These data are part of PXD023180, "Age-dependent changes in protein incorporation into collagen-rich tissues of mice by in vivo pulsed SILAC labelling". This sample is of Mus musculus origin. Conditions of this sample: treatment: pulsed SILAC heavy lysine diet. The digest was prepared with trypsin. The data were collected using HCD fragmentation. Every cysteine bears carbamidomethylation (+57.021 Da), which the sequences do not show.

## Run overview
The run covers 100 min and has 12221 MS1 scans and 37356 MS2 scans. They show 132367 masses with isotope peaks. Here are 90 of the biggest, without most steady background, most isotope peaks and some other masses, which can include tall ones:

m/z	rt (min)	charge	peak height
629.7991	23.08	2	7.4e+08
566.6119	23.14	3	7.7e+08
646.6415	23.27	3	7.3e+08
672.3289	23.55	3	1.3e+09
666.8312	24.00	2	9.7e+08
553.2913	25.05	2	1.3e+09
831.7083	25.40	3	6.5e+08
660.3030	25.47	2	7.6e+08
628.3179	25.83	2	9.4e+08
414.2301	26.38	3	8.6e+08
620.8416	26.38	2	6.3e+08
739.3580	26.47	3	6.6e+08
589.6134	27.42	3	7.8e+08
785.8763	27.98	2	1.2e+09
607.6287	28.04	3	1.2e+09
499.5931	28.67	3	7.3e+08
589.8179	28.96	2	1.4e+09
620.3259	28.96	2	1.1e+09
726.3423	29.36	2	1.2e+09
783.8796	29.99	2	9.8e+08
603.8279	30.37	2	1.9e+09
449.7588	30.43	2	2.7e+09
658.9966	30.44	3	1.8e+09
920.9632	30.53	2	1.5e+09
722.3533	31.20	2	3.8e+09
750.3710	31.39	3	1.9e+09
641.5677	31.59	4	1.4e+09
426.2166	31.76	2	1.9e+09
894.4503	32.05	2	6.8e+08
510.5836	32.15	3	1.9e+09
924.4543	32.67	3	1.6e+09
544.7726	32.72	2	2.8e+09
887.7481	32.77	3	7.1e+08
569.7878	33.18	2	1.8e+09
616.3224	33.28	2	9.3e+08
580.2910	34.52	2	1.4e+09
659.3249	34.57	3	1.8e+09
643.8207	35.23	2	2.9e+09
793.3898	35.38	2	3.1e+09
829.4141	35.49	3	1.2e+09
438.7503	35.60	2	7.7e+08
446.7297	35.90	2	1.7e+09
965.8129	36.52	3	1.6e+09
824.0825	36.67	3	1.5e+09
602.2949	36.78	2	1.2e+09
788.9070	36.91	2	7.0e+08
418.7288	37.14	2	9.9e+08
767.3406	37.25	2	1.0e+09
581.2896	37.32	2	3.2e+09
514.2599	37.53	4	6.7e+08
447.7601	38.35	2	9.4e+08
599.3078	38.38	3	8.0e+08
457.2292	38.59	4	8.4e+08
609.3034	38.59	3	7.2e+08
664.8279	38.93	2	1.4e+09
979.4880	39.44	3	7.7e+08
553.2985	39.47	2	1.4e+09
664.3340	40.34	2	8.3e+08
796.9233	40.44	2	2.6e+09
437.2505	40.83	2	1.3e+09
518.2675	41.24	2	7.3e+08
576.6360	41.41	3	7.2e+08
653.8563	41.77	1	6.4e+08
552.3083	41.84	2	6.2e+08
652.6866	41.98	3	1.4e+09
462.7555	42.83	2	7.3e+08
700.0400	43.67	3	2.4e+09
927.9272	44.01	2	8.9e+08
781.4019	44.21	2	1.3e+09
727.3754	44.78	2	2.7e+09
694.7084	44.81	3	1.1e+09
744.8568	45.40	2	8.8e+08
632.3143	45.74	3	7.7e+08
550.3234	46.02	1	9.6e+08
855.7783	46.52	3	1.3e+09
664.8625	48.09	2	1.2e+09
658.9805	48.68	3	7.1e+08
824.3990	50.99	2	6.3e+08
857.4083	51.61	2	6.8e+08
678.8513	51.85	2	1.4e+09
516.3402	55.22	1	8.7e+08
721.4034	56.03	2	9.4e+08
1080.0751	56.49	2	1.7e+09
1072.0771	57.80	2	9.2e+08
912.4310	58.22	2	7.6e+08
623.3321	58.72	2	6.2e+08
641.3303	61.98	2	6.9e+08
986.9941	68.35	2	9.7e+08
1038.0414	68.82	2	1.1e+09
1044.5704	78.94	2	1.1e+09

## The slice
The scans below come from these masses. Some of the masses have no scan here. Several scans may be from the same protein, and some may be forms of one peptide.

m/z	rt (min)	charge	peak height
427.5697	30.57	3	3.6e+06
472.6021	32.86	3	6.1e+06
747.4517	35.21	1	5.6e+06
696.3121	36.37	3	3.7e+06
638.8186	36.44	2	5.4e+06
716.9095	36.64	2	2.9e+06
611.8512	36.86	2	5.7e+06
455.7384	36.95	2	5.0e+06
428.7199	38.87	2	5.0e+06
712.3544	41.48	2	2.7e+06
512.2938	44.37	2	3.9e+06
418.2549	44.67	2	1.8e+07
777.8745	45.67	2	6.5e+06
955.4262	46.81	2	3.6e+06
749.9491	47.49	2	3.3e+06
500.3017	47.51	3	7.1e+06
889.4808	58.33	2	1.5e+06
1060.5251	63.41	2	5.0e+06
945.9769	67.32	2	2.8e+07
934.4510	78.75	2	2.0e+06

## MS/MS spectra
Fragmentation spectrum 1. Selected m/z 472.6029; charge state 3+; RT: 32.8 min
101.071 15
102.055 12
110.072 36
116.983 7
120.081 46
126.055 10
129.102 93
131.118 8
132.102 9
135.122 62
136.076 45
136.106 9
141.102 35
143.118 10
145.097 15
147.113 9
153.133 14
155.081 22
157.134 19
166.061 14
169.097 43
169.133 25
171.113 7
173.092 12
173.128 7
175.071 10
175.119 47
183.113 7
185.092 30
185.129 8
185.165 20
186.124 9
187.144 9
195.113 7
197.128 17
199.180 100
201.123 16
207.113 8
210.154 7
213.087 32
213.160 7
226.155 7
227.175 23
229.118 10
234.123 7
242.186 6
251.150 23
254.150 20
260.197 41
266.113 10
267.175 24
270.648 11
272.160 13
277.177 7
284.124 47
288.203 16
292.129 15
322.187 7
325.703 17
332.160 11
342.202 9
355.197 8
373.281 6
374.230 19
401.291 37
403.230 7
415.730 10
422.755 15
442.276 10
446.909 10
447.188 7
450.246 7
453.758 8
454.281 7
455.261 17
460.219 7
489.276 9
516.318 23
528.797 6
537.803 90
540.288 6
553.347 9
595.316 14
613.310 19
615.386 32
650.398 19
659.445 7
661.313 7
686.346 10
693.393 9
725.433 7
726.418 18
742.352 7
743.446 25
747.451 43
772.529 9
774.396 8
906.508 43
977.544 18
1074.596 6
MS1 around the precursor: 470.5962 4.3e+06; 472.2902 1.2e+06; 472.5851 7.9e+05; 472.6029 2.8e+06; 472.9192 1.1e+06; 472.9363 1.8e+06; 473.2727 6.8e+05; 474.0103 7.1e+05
Assignment: ILDPAYQVDK(+6)GGK(+6)
P(correct): 0.99
Fragment matches: 153.13 [y1] | 210.15 [y2] | 267.18 [y3] | 401.29 [y4] | 516.32 [y5] | 615.39 [y6] | 743.45 [y7] | 906.51 [y8] | 453.76 [y8^2] | 977.54 [y9] | 489.28 [y9^2] | 1074.60 [y10] | 537.80 [y10^2] | 595.32 [y11^2] | 227.18 [b2] | 342.20 [b3] | 135.12 [y1-H2O] | 136.11 [y1-NH3] | 725.43 [y7-H2O] | 726.42 [y7-NH3] | 528.80 [y10-H2O^2] | 199.18 [a2] | 284.12 [internal DPA] | 332.16 [internal PAY] | 447.19 [internal DPAY] | 460.22 [internal PAYQ] | 101.07 [immonium Q] | 136.08 [immonium Y]

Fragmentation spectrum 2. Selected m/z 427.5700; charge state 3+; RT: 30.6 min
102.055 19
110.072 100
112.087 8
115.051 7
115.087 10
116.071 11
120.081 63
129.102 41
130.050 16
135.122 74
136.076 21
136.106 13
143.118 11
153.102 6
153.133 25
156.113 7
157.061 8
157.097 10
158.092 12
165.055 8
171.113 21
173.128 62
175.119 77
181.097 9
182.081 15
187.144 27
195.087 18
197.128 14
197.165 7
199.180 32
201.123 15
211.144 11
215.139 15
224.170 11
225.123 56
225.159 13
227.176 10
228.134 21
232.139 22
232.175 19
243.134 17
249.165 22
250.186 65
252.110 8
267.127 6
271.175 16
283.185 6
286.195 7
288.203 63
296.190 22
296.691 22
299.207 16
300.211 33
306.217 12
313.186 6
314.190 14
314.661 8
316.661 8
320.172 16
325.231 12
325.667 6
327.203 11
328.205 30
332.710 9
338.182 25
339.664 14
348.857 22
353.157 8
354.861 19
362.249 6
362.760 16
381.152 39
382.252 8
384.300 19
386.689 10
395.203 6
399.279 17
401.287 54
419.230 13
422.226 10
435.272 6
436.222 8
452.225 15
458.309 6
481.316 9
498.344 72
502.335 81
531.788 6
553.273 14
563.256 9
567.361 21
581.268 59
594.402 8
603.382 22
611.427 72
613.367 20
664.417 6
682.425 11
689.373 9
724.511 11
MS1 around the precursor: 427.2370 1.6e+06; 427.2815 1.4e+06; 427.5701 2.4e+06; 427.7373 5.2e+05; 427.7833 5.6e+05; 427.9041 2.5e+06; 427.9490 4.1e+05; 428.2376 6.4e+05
Assignment: SLHGGEPTTIIR
P(correct): 0.99
Fragment matches: 175.12 [y1] | 288.20 [y2] | 401.29 [y3] | 502.34 [y4] | 603.38 [y5] | 201.12 [b2] | 338.18 [b3] | 395.20 [b4] | 452.23 [b5] | 581.27 [b6] | 339.66 [b7^2] | 158.09 [y1-NH3] | 271.18 [y2-NH3] | 682.43 [y6-H2O] | 531.79 [y10-H2O^2] | 320.17 [b3-H2O] | 563.26 [b6-H2O] | 173.13 [a2] | 553.27 [a6] | 252.11 [internal HGG] | 381.15 [internal HGGE] | 102.06 [immonium E] | 110.07 [immonium H] | 112.09 [immonium R-NH3]

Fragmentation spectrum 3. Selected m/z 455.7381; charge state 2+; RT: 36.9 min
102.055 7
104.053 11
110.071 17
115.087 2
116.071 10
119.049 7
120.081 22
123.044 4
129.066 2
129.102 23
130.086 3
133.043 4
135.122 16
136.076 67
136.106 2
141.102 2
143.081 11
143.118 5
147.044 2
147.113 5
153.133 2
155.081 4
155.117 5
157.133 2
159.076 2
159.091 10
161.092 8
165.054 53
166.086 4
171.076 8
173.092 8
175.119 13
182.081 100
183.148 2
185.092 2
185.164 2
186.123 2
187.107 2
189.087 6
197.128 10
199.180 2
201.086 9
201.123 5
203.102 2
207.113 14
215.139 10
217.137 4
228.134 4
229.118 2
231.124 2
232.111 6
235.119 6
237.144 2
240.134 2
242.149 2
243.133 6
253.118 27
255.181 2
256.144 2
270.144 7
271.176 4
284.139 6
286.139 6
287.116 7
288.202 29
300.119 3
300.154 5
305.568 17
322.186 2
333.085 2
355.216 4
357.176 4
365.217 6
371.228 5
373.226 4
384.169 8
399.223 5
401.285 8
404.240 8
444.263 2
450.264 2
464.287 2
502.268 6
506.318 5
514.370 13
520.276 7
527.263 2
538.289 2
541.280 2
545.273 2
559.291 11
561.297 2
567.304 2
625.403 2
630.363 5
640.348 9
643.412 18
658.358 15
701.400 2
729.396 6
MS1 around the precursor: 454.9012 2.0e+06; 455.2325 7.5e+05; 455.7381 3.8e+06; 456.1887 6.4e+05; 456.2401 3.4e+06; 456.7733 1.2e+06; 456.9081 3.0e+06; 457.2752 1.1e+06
Assignment: KMIEGVAY
P(correct): 0.98
Fragment matches: 182.08 [y1] | 253.12 [y2] | 373.23 [b3] | 502.27 [b4] | 559.29 [b5] | 658.36 [b6] | 729.40 [b7] | 355.22 [b3-H2O] | 541.28 [b5-H2O] | 640.35 [b6-H2O] | 630.36 [a6] | 701.40 [a7] | 228.13 [internal GVA] | 286.14 [internal EGV] | 300.15 [internal IEG] | 357.18 [internal EGVA] | 399.22 [internal IEGV] | 102.06 [immonium E] | 104.05 [immonium M] | 136.08 [immonium Y]

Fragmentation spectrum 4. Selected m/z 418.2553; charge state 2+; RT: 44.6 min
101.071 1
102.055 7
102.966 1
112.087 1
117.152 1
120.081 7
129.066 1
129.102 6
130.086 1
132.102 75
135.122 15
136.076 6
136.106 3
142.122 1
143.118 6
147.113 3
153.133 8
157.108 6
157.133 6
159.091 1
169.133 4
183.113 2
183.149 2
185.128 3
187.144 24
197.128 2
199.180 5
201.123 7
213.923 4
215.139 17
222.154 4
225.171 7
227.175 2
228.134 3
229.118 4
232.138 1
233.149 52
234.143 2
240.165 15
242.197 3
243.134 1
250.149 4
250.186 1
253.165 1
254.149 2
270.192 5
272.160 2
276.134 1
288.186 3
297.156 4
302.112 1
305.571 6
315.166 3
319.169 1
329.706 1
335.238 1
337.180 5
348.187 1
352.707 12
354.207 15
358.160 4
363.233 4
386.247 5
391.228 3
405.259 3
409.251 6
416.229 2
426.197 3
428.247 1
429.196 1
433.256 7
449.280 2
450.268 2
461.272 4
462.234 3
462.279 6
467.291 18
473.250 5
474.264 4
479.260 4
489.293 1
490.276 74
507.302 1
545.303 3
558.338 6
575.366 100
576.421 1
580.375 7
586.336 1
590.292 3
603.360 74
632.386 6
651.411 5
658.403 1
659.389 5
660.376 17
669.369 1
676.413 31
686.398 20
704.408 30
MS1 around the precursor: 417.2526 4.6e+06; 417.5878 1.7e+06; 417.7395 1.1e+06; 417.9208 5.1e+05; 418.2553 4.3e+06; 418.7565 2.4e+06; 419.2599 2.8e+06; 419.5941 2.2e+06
Assignment: RLYGITI
P(correct): 0.90
Fragment matches: 132.10 [y1] | 233.15 [y2] | 270.19 [b2] | 433.26 [b3] | 490.28 [b4] | 603.36 [b5] | 704.41 [b6] | 352.71 [b6^2] | 215.14 [y2-H2O] | 253.17 [b2-NH3] | 416.23 [b3-NH3] | 473.25 [b4-NH3] | 586.34 [b5-NH3] | 686.40 [b6-H2O] | 242.20 [a2] | 405.26 [a3] | 462.28 [a4] | 575.37 [a5] | 676.41 [a6] | 409.25 [precursor-H2O^2] | 254.15 [internal GIT-H2O] | 272.16 [internal GIT] | 112.09 [immonium R-NH3] | 136.08 [immonium Y]

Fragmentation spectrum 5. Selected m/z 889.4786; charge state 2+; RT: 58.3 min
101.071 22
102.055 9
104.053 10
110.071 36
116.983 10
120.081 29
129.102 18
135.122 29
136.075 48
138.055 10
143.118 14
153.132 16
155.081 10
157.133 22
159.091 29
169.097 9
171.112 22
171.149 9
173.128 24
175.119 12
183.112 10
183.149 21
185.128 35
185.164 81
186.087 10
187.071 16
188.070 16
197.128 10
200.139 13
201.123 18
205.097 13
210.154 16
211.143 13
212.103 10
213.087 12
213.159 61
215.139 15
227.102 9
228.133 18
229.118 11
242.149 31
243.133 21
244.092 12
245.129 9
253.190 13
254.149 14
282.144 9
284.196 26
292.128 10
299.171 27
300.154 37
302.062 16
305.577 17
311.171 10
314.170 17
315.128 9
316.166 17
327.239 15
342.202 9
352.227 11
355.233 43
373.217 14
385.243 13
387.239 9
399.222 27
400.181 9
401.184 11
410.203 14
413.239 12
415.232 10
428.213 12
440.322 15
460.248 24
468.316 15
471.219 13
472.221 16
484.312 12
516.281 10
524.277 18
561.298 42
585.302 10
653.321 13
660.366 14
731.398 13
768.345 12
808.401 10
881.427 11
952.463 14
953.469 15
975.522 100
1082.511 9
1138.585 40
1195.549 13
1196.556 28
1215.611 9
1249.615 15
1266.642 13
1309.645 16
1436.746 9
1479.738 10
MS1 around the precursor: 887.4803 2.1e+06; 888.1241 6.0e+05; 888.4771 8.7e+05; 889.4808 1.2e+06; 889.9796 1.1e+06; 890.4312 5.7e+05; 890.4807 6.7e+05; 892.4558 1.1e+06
Assignment: VLEGLQYPFAVTSYGK(+6)
P(correct): 0.99
Fragment matches: 153.13 [y1] | 210.15 [y2] | 373.22 [y3] | 460.25 [y4] | 561.30 [y5] | 660.37 [y6] | 731.40 [y7] | 975.52 [y9] | 1138.59 [y10] | 1266.64 [y11] | 1436.75 [y13] | 213.16 [b2] | 342.20 [b3] | 399.22 [b4] | 135.12 [y1-H2O] | 1249.62 [y11-NH3] | 185.16 [a2] | 282.14 [internal LEG-H2O] | 299.17 [internal GLQ] | 300.15 [internal LEG] | 316.17 [internal PFA] | 413.24 [internal LEGL] | 415.23 [internal PFAV] | 428.21 [internal EGLQ] | 516.28 [internal PFAVT] | 101.07 [immonium Q] | 102.06 [immonium E] | 120.08 [immonium F] | 136.08 [immonium Y]

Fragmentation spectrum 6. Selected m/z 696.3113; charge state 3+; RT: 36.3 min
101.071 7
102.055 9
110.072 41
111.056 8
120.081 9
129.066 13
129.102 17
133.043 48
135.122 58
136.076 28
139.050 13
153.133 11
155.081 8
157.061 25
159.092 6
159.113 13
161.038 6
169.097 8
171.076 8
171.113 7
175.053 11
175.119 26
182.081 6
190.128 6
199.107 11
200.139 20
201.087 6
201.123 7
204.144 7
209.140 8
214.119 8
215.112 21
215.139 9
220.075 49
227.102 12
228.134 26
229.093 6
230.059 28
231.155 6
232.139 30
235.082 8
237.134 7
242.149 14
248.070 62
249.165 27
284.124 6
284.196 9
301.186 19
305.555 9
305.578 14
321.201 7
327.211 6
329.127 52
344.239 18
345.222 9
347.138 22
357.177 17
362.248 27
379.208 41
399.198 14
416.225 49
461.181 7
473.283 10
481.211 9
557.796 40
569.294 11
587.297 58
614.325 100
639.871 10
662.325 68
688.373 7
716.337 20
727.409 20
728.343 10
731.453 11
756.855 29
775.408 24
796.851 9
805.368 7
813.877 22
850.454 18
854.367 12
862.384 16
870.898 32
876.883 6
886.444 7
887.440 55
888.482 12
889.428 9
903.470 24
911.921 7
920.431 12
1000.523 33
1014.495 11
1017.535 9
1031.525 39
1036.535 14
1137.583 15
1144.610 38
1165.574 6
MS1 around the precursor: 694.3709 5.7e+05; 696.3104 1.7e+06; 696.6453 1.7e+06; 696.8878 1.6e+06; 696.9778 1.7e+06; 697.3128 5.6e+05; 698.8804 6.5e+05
Assignment: CSVNNGGCTHLCLPTPGSR
P(correct): 0.99
Fragment matches: 175.12 [y1] | 416.23 [y4] | 614.33 [y6] | 727.41 [y7] | 887.44 [y8] | 1000.52 [y9] | 1137.58 [y10] | 569.29 [y10^2] | 728.34 [y13^2] | 756.86 [y14^2] | 813.88 [y15^2] | 870.90 [y16^2] | 920.43 [y17^2] | 248.07 [b2] | 347.14 [b3] | 461.18 [b4] | 399.20 [y4-NH3] | 805.37 [y15-NH3^2] | 862.38 [y16-NH3^2] | 911.92 [y17-NH3^2] | 230.06 [b2-H2O] | 329.13 [b3-H2O] | 133.04 [a1] | 220.08 [a2] | 229.09 [internal NGG] | 110.07 [immonium H]

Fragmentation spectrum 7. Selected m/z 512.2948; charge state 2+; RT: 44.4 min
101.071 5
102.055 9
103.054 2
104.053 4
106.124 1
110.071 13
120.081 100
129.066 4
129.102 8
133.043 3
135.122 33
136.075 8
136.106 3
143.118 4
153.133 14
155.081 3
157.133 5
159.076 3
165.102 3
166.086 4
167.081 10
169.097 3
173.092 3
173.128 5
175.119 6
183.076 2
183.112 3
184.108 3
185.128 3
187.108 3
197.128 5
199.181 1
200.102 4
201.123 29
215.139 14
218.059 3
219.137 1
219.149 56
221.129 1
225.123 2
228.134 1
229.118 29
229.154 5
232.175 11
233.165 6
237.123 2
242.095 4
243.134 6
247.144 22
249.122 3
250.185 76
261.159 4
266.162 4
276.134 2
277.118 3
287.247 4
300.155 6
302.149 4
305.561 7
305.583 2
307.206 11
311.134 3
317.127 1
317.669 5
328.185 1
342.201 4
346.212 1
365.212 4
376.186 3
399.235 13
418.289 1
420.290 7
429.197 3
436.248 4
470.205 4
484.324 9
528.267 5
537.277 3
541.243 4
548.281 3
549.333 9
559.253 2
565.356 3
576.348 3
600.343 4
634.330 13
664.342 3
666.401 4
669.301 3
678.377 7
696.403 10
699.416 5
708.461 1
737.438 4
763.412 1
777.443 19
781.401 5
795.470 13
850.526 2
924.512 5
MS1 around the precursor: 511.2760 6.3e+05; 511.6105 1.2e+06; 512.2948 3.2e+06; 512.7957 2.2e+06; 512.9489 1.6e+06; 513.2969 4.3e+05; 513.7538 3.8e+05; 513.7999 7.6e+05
Assignment: FVVELADPK(+6)
P(correct): 0.99
Fragment matches: 153.13 [y1] | 250.19 [y2] | 365.21 [y3] | 436.25 [y4] | 549.33 [y5] | 678.38 [y6] | 777.44 [y7] | 247.14 [b2] | 346.21 [b3] | 135.12 [y1-H2O] | 136.11 [y1-NH3] | 232.18 [y2-H2O] | 266.16 [y5-H2O^2] | 219.15 [a2] | 300.16 [internal LAD] | 328.19 [internal VVE] | 342.20 [internal VEL] | 429.20 [internal ELAD] | 102.06 [immonium E] | 120.08 [immonium F]

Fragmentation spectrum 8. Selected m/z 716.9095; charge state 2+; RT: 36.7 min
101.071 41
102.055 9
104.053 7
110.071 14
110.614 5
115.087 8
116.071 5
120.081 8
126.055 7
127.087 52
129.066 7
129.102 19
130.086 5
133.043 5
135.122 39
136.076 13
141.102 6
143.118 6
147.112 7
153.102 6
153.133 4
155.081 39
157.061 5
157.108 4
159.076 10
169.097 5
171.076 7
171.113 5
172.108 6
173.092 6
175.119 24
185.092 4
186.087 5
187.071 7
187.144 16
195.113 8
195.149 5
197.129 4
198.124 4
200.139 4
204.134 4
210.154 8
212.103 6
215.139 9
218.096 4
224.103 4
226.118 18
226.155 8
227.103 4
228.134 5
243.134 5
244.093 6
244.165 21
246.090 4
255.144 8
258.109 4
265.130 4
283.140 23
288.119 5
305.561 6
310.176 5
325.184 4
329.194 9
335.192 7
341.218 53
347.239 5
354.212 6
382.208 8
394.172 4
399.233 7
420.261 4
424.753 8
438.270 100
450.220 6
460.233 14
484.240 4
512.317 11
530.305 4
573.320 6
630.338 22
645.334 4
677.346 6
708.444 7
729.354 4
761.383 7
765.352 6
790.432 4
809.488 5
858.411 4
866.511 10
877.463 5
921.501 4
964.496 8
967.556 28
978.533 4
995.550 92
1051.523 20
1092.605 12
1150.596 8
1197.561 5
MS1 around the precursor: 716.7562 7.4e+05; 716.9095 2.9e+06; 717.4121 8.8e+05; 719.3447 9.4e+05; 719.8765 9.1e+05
Assignment: RLEIPVTGEPPPK
P(correct): 0.99
Fragment matches: 147.11 [y1] | 244.17 [y2] | 341.22 [y3] | 438.27 [y4] | 921.50 [y9] | 399.23 [b3] | 512.32 [b4] | 708.44 [b6] | 809.49 [b7] | 866.51 [b8] | 995.55 [b9] | 1092.61 [b10] | 129.10 [y1-H2O] | 130.09 [y1-NH3] | 226.16 [y2-H2O] | 420.26 [y4-H2O] | 382.21 [b3-NH3] | 424.75 [b8-H2O^2] | 978.53 [b9-NH3] | 967.56 [a9] | 288.12 [internal TGE] | 484.24 [internal PVTGE] | 102.06 [immonium E]

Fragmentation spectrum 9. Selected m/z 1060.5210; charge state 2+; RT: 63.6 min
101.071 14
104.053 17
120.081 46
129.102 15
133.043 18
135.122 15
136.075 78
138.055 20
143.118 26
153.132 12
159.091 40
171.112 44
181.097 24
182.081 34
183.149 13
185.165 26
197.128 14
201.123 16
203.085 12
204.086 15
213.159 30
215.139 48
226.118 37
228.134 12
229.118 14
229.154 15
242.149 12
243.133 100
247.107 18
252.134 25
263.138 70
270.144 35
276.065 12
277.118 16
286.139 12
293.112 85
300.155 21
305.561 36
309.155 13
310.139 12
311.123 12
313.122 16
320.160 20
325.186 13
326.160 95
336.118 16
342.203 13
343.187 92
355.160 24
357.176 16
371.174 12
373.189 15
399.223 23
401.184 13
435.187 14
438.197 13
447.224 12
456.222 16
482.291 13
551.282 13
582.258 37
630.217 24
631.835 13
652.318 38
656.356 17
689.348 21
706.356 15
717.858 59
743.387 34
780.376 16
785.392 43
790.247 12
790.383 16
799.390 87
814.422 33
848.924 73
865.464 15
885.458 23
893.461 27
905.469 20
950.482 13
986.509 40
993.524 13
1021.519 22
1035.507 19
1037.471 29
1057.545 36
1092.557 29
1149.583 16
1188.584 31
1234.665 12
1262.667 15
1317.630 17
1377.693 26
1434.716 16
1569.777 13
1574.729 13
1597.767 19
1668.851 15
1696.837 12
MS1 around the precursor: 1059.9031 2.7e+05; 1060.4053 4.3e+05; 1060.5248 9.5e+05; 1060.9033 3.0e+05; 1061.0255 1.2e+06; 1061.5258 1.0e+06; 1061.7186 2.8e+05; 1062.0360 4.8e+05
Assignment: WRPPDQIGAAGLDGYVLEY
P(correct): 0.99
Fragment matches: 182.08 [y1] | 311.12 [y2] | 343.19 [b2] | 652.32 [b5] | 780.38 [b6] | 893.46 [b7] | 950.48 [b8] | 1021.52 [b9] | 1092.56 [b10] | 1149.58 [b11] | 1262.67 [b12] | 631.84 [b12^2] | 1377.69 [b13] | 689.35 [b13^2] | 1434.72 [b14] | 717.86 [b14^2] | 1597.77 [b15] | 799.39 [b15^2] | 1696.84 [b16] | 848.92 [b16^2] | 905.47 [b17^2] | 293.11 [y2-H2O] | 326.16 [b2-NH3] | 790.38 [b15-H2O^2] | 865.46 [a7] | 993.52 [a9] | 1234.67 [a12] | 1569.78 [a15] | 1668.85 [a16] | 242.15 [internal IGA] | 286.14 [internal GLD] | 310.14 [internal PPD] | 320.16 [internal GYV] | 336.12 [internal DGY] | 342.20 [internal VLE] | 357.18 [internal DQI] | 435.19 [internal DGYV] | 438.20 [internal PPDQ] | 551.28 [internal PPDQI] | 101.07 [immonium Q] | 136.08 [immonium Y] | 159.09 [immonium W]

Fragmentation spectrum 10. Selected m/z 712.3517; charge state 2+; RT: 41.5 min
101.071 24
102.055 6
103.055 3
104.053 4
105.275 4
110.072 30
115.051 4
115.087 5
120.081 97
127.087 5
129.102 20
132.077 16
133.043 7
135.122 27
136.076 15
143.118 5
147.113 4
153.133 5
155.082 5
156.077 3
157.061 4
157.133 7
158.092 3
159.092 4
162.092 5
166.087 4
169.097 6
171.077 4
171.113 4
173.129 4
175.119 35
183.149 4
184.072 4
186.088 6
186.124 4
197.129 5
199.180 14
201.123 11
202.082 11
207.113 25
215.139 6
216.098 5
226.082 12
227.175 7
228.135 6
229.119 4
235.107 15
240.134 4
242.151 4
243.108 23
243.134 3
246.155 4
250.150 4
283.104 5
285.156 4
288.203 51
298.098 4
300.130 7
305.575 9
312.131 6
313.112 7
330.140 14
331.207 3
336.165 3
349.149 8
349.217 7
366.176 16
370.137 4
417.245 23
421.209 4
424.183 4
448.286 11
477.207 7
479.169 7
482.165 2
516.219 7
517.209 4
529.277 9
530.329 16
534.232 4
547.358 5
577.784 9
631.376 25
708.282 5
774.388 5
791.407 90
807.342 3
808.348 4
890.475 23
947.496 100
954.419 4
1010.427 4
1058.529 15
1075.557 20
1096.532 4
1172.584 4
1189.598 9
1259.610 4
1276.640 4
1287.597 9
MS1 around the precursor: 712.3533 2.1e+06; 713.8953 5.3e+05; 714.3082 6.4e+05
Assignment: FSNQGVCTLEIR
P(correct): 0.99
Fragment matches: 175.12 [y1] | 288.20 [y2] | 417.25 [y3] | 530.33 [y4] | 631.38 [y5] | 791.41 [y6] | 890.48 [y7] | 947.50 [y8] | 1075.56 [y9] | 1189.60 [y10] | 1276.64 [y11] | 235.11 [b2] | 349.15 [b3] | 477.21 [b4] | 534.23 [b5] | 158.09 [y1-NH3] | 774.39 [y6-NH3] | 1058.53 [y9-NH3] | 529.28 [y9-H2O^2] | 1259.61 [y11-NH3] | 516.22 [b5-H2O] | 207.11 [a2] | 184.07 [internal SN-H2O] | 186.09 [internal QG] | 197.13 [internal TL-H2O] | 202.08 [internal SN] | 215.14 [internal TL] | 243.11 [internal NQ] | 243.13 [internal LE] | 285.16 [internal QGV] | 300.13 [internal NQG] | 312.13 [internal SNQ-H2O] | 330.14 [internal SNQ] | 101.07 [immonium Q] | 102.06 [immonium E] | 120.08 [immonium F] | 133.04 [immonium C(cam)]

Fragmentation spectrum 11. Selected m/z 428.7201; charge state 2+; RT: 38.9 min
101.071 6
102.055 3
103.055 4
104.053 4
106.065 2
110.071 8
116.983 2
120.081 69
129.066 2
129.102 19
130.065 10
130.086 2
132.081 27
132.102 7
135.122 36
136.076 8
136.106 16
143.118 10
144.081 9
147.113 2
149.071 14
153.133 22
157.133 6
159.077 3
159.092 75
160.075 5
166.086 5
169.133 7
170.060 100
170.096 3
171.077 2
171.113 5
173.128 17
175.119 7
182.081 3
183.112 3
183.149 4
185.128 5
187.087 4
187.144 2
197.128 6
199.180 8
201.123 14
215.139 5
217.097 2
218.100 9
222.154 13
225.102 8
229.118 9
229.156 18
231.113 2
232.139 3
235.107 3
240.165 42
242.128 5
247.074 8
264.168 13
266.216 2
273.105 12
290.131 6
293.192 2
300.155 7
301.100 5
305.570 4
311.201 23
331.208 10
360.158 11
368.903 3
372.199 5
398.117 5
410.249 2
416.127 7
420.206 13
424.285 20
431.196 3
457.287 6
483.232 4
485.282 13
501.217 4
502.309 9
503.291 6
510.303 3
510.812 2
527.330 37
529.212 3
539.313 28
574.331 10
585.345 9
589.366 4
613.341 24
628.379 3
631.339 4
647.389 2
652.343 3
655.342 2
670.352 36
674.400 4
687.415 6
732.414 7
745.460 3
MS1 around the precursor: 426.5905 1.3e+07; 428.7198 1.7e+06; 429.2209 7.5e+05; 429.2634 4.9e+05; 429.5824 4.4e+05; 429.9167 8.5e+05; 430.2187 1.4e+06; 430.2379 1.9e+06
Assignment: WMDLASK(+6)
P(correct): 0.99
Fragment matches: 153.13 [y1] | 240.17 [y2] | 311.20 [y3] | 424.29 [y4] | 539.31 [y5] | 670.35 [y6] | 135.12 [y1-H2O] | 136.11 [y1-NH3] | 222.15 [y2-H2O] | 293.19 [y3-H2O] | 652.34 [y6-H2O] | 290.13 [a2] | 420.21 [precursor-NH3^2] | 300.16 [internal DLA] | 360.16 [internal MDL] | 431.20 [internal MDLA] | 104.05 [immonium M] | 159.09 [immonium W]

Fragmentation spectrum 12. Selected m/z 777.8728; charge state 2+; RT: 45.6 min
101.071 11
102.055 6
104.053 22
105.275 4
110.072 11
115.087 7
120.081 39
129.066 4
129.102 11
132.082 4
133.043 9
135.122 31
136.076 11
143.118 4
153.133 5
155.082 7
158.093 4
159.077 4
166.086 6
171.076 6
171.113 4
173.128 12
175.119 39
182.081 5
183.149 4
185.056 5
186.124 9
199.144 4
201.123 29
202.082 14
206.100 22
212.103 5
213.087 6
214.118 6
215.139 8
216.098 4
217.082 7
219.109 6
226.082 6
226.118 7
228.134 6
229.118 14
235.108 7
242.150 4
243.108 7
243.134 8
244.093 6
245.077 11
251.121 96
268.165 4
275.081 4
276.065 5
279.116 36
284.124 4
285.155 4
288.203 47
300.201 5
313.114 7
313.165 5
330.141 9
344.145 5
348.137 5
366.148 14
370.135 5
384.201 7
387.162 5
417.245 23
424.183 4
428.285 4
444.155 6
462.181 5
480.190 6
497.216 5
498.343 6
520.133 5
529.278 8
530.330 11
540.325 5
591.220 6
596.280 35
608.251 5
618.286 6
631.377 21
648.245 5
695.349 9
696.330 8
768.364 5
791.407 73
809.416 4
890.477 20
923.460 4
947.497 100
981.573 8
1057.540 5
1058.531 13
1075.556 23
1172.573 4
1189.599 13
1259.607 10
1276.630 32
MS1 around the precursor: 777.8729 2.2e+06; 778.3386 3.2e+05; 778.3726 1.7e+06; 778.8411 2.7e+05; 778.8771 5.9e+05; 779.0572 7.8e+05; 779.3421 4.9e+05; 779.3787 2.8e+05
Against scan 10, this peptide measures about 131.04 Da heavier. Shared peaks include scan 10's y4, y5, y6, y7, y8, y9, y10 and y11. Shifted by that mass: scan 10's b2 to 366.15 (b3 here), b3 to 480.19 (b4 here), b4 to 608.25 (b5 here).
Assignment: MFSNQGVCTLEIR
P(correct): 0.99
Fragment matches: 175.12 [y1] | 288.20 [y2] | 417.25 [y3] | 530.33 [y4] | 631.38 [y5] | 791.41 [y6] | 890.48 [y7] | 947.50 [y8] | 1075.56 [y9] | 1189.60 [y10] | 1276.63 [y11] | 279.12 [b2] | 366.15 [b3] | 480.19 [b4] | 608.25 [b5] | 158.09 [y1-NH3] | 1057.54 [y9-H2O] | 1058.53 [y9-NH3] | 529.28 [y9-H2O^2] | 1172.57 [y10-NH3] | 1259.61 [y11-NH3] | 348.14 [b3-H2O] | 462.18 [b4-H2O] | 591.22 [b5-NH3] | 648.25 [b6-NH3] | 251.12 [a2] | 202.08 [internal SN] | 215.14 [internal TL] | 235.11 [internal FS] | 243.11 [internal NQ] | 243.13 [internal LE] | 285.16 [internal QGV] | 330.14 [internal SNQ] | 387.16 [internal SNQG] | 101.07 [immonium Q] | 102.06 [immonium E] | 104.05 [immonium M] | 120.08 [immonium F] | 133.04 [immonium C(cam)]

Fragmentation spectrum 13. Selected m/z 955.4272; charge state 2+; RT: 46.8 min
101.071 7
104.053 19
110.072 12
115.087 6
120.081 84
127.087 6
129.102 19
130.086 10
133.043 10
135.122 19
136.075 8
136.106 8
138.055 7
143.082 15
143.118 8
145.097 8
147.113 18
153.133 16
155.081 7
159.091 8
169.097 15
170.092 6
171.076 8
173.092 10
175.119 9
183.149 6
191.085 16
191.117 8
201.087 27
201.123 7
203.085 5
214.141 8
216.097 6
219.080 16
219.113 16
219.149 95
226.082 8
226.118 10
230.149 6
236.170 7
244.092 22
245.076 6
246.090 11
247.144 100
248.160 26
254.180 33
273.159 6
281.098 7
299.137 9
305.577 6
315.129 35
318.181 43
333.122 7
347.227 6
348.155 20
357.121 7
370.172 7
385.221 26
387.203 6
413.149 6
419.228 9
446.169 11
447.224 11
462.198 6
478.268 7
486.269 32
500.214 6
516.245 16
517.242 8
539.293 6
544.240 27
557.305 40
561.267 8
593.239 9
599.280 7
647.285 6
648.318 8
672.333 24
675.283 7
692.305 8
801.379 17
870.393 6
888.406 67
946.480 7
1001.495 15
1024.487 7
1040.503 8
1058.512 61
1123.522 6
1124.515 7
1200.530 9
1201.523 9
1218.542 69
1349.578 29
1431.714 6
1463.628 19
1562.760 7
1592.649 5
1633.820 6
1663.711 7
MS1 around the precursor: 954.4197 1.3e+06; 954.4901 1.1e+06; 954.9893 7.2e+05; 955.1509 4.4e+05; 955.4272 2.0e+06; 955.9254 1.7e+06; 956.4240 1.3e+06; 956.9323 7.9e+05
Assignment: VFAENMCGLSEDATMTK(+6)
P(correct): 0.99
Fragment matches: 153.13 [y1] | 254.18 [y2] | 385.22 [y3] | 486.27 [y4] | 557.31 [y5] | 672.33 [y6] | 801.38 [y7] | 888.41 [y8] | 1001.50 [y9] | 1058.51 [y10] | 1218.54 [y11] | 1349.58 [y12] | 1463.63 [y13] | 1663.71 [y15] | 247.14 [b2] | 318.18 [b3] | 447.22 [b4] | 561.27 [b5] | 692.31 [b6] | 135.12 [y1-H2O] | 136.11 [y1-NH3] | 236.17 [y2-H2O] | 539.29 [y5-H2O] | 870.39 [y8-H2O] | 1040.50 [y10-H2O] | 1200.53 [y11-H2O] | 1201.52 [y11-NH3] | 544.24 [b5-NH3] | 219.15 [a2] | 419.23 [a4] | 145.10 [internal AT-CO] | 155.08 [internal AT-H2O] | 173.09 [internal AT] | 191.12 [internal FA-CO] | 201.09 [internal AE] | 201.12 [internal LS] | 216.10 [internal EN-CO] | 219.11 [internal FA] | 226.08 [internal EN-H2O] | 244.09 [internal EN] | 245.08 [internal ED] | 246.09 [internal NM] | 315.13 [internal AEN] | 348.16 [internal FAE] | 446.17 [internal AENM] | 462.20 [internal FAEN] | 104.05 [immonium M] | 120.08 [immonium F] | 133.04 [immonium C(cam)]

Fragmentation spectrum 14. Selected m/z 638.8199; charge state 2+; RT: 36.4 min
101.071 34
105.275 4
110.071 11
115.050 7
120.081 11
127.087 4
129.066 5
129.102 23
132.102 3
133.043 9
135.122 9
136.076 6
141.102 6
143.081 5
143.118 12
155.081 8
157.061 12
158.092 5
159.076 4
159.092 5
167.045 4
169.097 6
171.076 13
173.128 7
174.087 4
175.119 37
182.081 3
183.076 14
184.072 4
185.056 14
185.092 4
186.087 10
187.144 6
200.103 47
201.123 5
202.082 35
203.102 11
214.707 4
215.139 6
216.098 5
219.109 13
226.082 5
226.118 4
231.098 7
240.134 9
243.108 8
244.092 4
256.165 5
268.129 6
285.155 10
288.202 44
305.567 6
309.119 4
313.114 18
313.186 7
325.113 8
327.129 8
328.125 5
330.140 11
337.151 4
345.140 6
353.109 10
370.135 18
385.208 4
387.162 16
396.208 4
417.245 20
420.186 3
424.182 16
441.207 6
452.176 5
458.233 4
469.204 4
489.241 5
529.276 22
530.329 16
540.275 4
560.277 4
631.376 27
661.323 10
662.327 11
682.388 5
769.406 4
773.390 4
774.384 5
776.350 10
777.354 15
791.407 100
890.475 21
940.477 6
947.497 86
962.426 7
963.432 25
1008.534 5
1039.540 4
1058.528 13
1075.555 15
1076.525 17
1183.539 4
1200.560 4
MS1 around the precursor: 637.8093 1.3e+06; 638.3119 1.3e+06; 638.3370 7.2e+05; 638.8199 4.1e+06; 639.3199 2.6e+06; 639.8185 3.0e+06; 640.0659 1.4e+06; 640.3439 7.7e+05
Compared with scan 10, this peptide measures about 147.06 Da lighter. Shared peaks include that scan's y2, y3, y4, y5, y6, y7, y8 and y9. Shifted by that mass: scan 10's b3 to 202.08 (b2 here), b4 to 330.14 (b3 here), b5 to 387.16 (b4 here).
Assignment: SNQGVCTLEIR
P(correct): 0.99
Fragment matches: 175.12 [y1] | 288.20 [y2] | 417.25 [y3] | 530.33 [y4] | 631.38 [y5] | 791.41 [y6] | 396.21 [y6^2] | 890.48 [y7] | 947.50 [y8] | 1075.56 [y9] | 202.08 [b2] | 330.14 [b3] | 387.16 [b4] | 158.09 [y1-NH3] | 773.39 [y6-H2O] | 774.38 [y6-NH3] | 1058.53 [y9-NH3] | 529.28 [y9-H2O^2] | 184.07 [b2-H2O] | 185.06 [b2-NH3] | 313.11 [b3-NH3] | 370.14 [b4-NH3] | 469.20 [b5-NH3] | 174.09 [a2] | 186.09 [internal QG] | 187.14 [internal TL-CO] | 215.14 [internal TL] | 243.11 [internal NQ] | 285.16 [internal QGV] | 101.07 [immonium Q] | 133.04 [immonium C(cam)]

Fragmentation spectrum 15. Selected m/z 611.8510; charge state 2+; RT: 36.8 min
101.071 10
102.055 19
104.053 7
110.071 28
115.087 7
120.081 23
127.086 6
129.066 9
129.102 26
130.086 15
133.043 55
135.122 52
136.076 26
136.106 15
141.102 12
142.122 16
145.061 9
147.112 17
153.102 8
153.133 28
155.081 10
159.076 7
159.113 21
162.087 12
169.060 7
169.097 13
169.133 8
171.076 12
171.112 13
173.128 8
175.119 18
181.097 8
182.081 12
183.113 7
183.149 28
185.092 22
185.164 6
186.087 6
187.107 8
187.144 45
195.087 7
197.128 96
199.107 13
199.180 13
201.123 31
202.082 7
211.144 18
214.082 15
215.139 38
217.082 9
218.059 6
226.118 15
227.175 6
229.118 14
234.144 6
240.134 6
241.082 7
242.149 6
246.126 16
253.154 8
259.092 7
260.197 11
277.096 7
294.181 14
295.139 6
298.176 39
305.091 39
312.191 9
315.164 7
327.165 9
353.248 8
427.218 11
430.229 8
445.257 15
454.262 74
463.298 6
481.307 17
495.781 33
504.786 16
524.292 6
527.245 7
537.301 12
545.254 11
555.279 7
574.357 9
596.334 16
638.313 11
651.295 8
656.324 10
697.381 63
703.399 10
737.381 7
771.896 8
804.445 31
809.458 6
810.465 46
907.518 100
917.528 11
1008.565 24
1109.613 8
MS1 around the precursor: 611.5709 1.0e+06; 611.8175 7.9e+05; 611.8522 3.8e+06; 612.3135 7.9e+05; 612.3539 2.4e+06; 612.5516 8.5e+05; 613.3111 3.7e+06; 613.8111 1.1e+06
Assignment: ITTPLTDQTVK(+6)
P(correct): 0.99
Fragment matches: 153.13 [y1] | 353.25 [y3] | 481.31 [y4] | 596.33 [y5] | 697.38 [y6] | 810.47 [y7] | 907.52 [y8] | 454.26 [y8^2] | 1008.57 [y9] | 504.79 [y9^2] | 1109.61 [y10] | 215.14 [b2] | 135.12 [y1-H2O] | 136.11 [y1-NH3] | 463.30 [y4-H2O] | 445.26 [y8-H2O^2] | 495.78 [y9-H2O^2] | 197.13 [b2-H2O] | 298.18 [b3-H2O] | 187.14 [a2] | 294.18 [internal TPL-H2O] | 312.19 [internal TPL] | 427.22 [internal PLTD] | 555.28 [internal PLTDQ] | 656.32 [internal PLTDQT] | 101.07 [immonium Q]

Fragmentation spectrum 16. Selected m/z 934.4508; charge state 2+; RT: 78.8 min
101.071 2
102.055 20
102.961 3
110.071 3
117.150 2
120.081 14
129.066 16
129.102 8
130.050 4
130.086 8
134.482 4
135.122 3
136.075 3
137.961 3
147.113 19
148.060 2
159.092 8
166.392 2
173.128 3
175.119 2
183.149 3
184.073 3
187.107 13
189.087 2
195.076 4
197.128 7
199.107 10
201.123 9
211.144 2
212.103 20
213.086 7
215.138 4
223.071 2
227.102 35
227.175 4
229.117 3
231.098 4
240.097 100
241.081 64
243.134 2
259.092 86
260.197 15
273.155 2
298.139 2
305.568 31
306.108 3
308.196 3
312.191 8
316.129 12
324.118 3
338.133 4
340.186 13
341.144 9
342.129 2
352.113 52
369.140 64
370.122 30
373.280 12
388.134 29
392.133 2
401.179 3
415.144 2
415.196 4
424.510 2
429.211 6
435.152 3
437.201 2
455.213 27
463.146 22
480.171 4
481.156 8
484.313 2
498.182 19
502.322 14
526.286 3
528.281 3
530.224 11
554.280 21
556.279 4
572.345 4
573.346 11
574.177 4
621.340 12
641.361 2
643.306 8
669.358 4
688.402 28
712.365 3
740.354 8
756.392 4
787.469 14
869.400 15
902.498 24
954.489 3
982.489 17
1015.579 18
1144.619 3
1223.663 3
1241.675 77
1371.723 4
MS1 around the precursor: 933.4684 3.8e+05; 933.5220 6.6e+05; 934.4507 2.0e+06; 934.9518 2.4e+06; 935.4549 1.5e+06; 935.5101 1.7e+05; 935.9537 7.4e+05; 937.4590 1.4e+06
Assignment: (pyro)-QQEEEPEIDVWELLK
P(correct): 0.99
Fragment matches: 147.11 [y1] | 260.20 [y2] | 373.28 [y3] | 502.32 [y4] | 688.40 [y5] | 787.47 [y6] | 902.50 [y7] | 1015.58 [y8] | 1144.62 [y9] | 1241.68 [y10] | 621.34 [y10^2] | 240.10 [b2] | 369.14 [b3] | 498.18 [b4] | 129.10 [y1-H2O] | 130.09 [y1-NH3] | 484.31 [y4-H2O] | 1223.66 [y10-H2O] | 223.07 [b2-NH3] | 352.11 [b3-NH3] | 480.17 [b4-H2O] | 481.16 [b4-NH3] | 212.10 [a2] | 341.14 [a3] | 199.11 [internal EP-CO] | 201.12 [internal ID-CO] | 215.14 [internal EI-CO] | 227.10 [internal EP] | 227.18 [internal LL] | 229.12 [internal ID] | 231.10 [internal EE-CO] | 241.08 [internal EE-H2O] | 243.13 [internal EI] | 259.09 [internal EE] | 316.13 [internal WE] | 340.19 [internal PEI] | 370.12 [internal EEE-H2O] | 388.13 [internal EEE] | 401.18 [internal DVW] | 415.20 [internal VWE] | 429.21 [internal WEL] | 455.21 [internal PEID] | 528.28 [internal VWEL] | 530.22 [internal DVWE] | 554.28 [internal PEIDV] | 101.07 [immonium Q] | 102.06 [immonium E] | 159.09 [immonium W]

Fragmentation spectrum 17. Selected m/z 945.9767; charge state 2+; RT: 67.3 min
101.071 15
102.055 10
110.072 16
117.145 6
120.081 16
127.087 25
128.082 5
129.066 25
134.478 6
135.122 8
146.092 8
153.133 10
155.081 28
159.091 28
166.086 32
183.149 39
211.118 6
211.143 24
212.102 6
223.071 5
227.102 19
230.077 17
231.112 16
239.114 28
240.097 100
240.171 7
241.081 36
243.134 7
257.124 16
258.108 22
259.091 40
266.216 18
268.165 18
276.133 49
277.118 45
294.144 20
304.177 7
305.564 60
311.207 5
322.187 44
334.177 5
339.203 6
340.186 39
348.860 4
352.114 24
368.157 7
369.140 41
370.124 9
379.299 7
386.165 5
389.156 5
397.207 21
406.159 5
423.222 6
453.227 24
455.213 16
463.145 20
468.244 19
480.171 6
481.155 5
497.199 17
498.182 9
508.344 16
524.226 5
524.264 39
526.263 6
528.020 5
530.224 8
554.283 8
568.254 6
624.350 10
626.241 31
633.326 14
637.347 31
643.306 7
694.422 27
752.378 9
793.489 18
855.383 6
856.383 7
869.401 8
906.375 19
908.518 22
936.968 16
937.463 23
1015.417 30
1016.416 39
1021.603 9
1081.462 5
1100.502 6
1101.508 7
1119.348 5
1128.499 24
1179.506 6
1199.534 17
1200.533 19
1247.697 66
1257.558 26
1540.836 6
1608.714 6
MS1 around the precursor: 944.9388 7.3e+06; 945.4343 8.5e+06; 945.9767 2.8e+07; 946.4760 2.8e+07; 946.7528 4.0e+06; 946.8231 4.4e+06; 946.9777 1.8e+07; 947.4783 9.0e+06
Assignment: QQEEEPEIDVWELLK(+6)
P(correct): 0.99
Fragment matches: 153.13 [y1] | 266.22 [y2] | 379.30 [y3] | 508.34 [y4] | 694.42 [y5] | 793.49 [y6] | 908.52 [y7] | 1021.60 [y8] | 1247.70 [y10] | 624.35 [y10^2] | 257.12 [b2] | 386.17 [b3] | 135.12 [y1-H2O] | 239.11 [b2-H2O] | 240.10 [b2-NH3] | 368.16 [b3-H2O] | 369.14 [b3-NH3] | 497.20 [b4-H2O] | 498.18 [b4-NH3] | 626.24 [b5-H2O] | 1179.51 [b10-H2O] | 1608.71 [b13-NH3] | 101.07 [a1] | 936.97 [precursor-H2O^2] | 937.46 [precursor-NH3^2] | 340.19 [internal PEI] | 455.21 [internal PEID] | 530.22 [internal DVWE] | 554.28 [internal PEIDV] | 102.06 [immonium E] | 159.09 [immonium W]

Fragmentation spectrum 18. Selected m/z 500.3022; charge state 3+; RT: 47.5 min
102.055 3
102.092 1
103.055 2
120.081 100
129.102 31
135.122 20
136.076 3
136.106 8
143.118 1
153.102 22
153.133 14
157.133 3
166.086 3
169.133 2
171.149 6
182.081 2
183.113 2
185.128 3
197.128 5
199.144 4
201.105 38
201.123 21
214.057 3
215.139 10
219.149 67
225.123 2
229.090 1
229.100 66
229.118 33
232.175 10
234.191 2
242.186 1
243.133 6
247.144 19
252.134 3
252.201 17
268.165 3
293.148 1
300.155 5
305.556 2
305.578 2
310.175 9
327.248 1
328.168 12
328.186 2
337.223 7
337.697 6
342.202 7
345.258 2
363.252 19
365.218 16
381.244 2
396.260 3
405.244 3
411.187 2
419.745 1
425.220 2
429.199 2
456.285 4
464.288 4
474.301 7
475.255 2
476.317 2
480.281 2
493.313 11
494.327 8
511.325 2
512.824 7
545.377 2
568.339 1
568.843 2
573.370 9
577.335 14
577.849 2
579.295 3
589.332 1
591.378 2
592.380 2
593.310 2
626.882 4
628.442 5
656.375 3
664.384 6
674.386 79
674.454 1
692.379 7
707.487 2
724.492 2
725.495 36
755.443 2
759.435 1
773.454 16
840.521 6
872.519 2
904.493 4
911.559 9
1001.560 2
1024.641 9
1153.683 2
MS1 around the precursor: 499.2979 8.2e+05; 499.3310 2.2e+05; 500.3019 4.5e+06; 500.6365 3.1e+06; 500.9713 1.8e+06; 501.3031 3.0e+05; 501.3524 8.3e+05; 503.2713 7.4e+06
Relative to scan 7, this peptide measures about 475.31 Da heavier. The peaks in common include scan 7's b2 and y1. Moved by the same mass: scan 7's y2 to 725.50 (y6 here), y3 to 840.52 (y7 here), y4 to 911.56 (y8 here), y5 to 1024.64 (y9 here), y6 to 1153.68 (y10 here).
Assignment: FVVELADPK(+6)LEVK(+6)
P(correct): 0.99
Fragment matches: 153.13 [y1] | 252.20 [y2] | 381.24 [y3] | 494.33 [y4] | 628.44 [y5] | 725.50 [y6] | 363.25 [y6^2] | 840.52 [y7] | 911.56 [y8] | 456.29 [y8^2] | 1024.64 [y9] | 512.82 [y9^2] | 1153.68 [y10] | 626.88 [y11^2] | 247.14 [b2] | 475.26 [b4] | 135.12 [y1-H2O] | 136.11 [y1-NH3] | 234.19 [y2-H2O] | 476.32 [y4-H2O] | 707.49 [y6-H2O] | 568.34 [y10-H2O^2] | 219.15 [a2] | 300.16 [internal LAD] | 310.18 [internal VVE-H2O] | 328.19 [internal VVE] | 342.20 [internal VEL] | 345.26 [internal PK(+6)L] | 429.20 [internal ELAD] | 474.30 [internal PK(+6)LE] | 573.37 [internal PK(+6)LEV] | 102.06 [immonium E] | 120.08 [immonium F] | 568.84 [y10-H2O^2 M+1]

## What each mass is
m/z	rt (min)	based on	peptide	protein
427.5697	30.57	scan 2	SLHGGEPTTIIR	Nid1
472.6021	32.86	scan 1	ILDPAYQVDK(+6)GGK(+6)	Mybpc1
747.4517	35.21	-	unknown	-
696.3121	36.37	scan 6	CSVNNGGCTHLCLPTPGSR	Nid1
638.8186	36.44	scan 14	SNQGVCTLEIR	Mybpc1
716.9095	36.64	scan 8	RLEIPVTGEPPPK	Mybpc1
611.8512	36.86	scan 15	ITTPLTDQTVK(+6)	Mybpc1
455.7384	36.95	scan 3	KMIEGVAY	Mybpc1
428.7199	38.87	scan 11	WMDLASK(+6)	Mybpc1
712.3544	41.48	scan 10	FSNQGVCTLEIR	Mybpc1
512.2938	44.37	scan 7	FVVELADPK(+6)	Mybpc1
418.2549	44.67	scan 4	RLYGITI	Nid1 (or a close relative)
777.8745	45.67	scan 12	MFSNQGVCTLEIR	Mybpc1
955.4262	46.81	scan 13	VFAENMCGLSEDATMTK(+6)	Mybpc1
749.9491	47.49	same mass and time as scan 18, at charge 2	FVVELADPK(+6)LEVK(+6)	Mybpc1
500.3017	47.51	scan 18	FVVELADPK(+6)LEVK(+6)	Mybpc1
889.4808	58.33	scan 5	VLEGLQYPFAVTSYGK(+6)	Nid1
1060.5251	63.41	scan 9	WRPPDQIGAAGLDGYVLEY	Mybpc1
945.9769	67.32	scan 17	QQEEEPEIDVWELLK(+6)	Mybpc1
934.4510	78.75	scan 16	(pyro)-QQEEEPEIDVWELLK	Mybpc1

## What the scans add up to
- Scans 1, 3, 7, 8, 9, 10, 11, 12, 13, 14, 15, 16, 17 and 18: 13 peptides of Myosin-binding protein C, slow-type (Mybpc1, A0A571BEN1). These scans cover residues 86-92, 188-202, 244-256, 259-271, 422-432, 531-543, 670-677, 725-743, 974-990 and 1064-1076 of its 1139 residues.
- Scans 2, 4, 5 and 6: 4 peptides of Nidogen-1 (Nid1, P10493). These scans cover residues 1004-1015, 1144-1159, 1192-1198 and 1210-1228 of its 1245 residues. 1 of the peptides could also come from a close relative.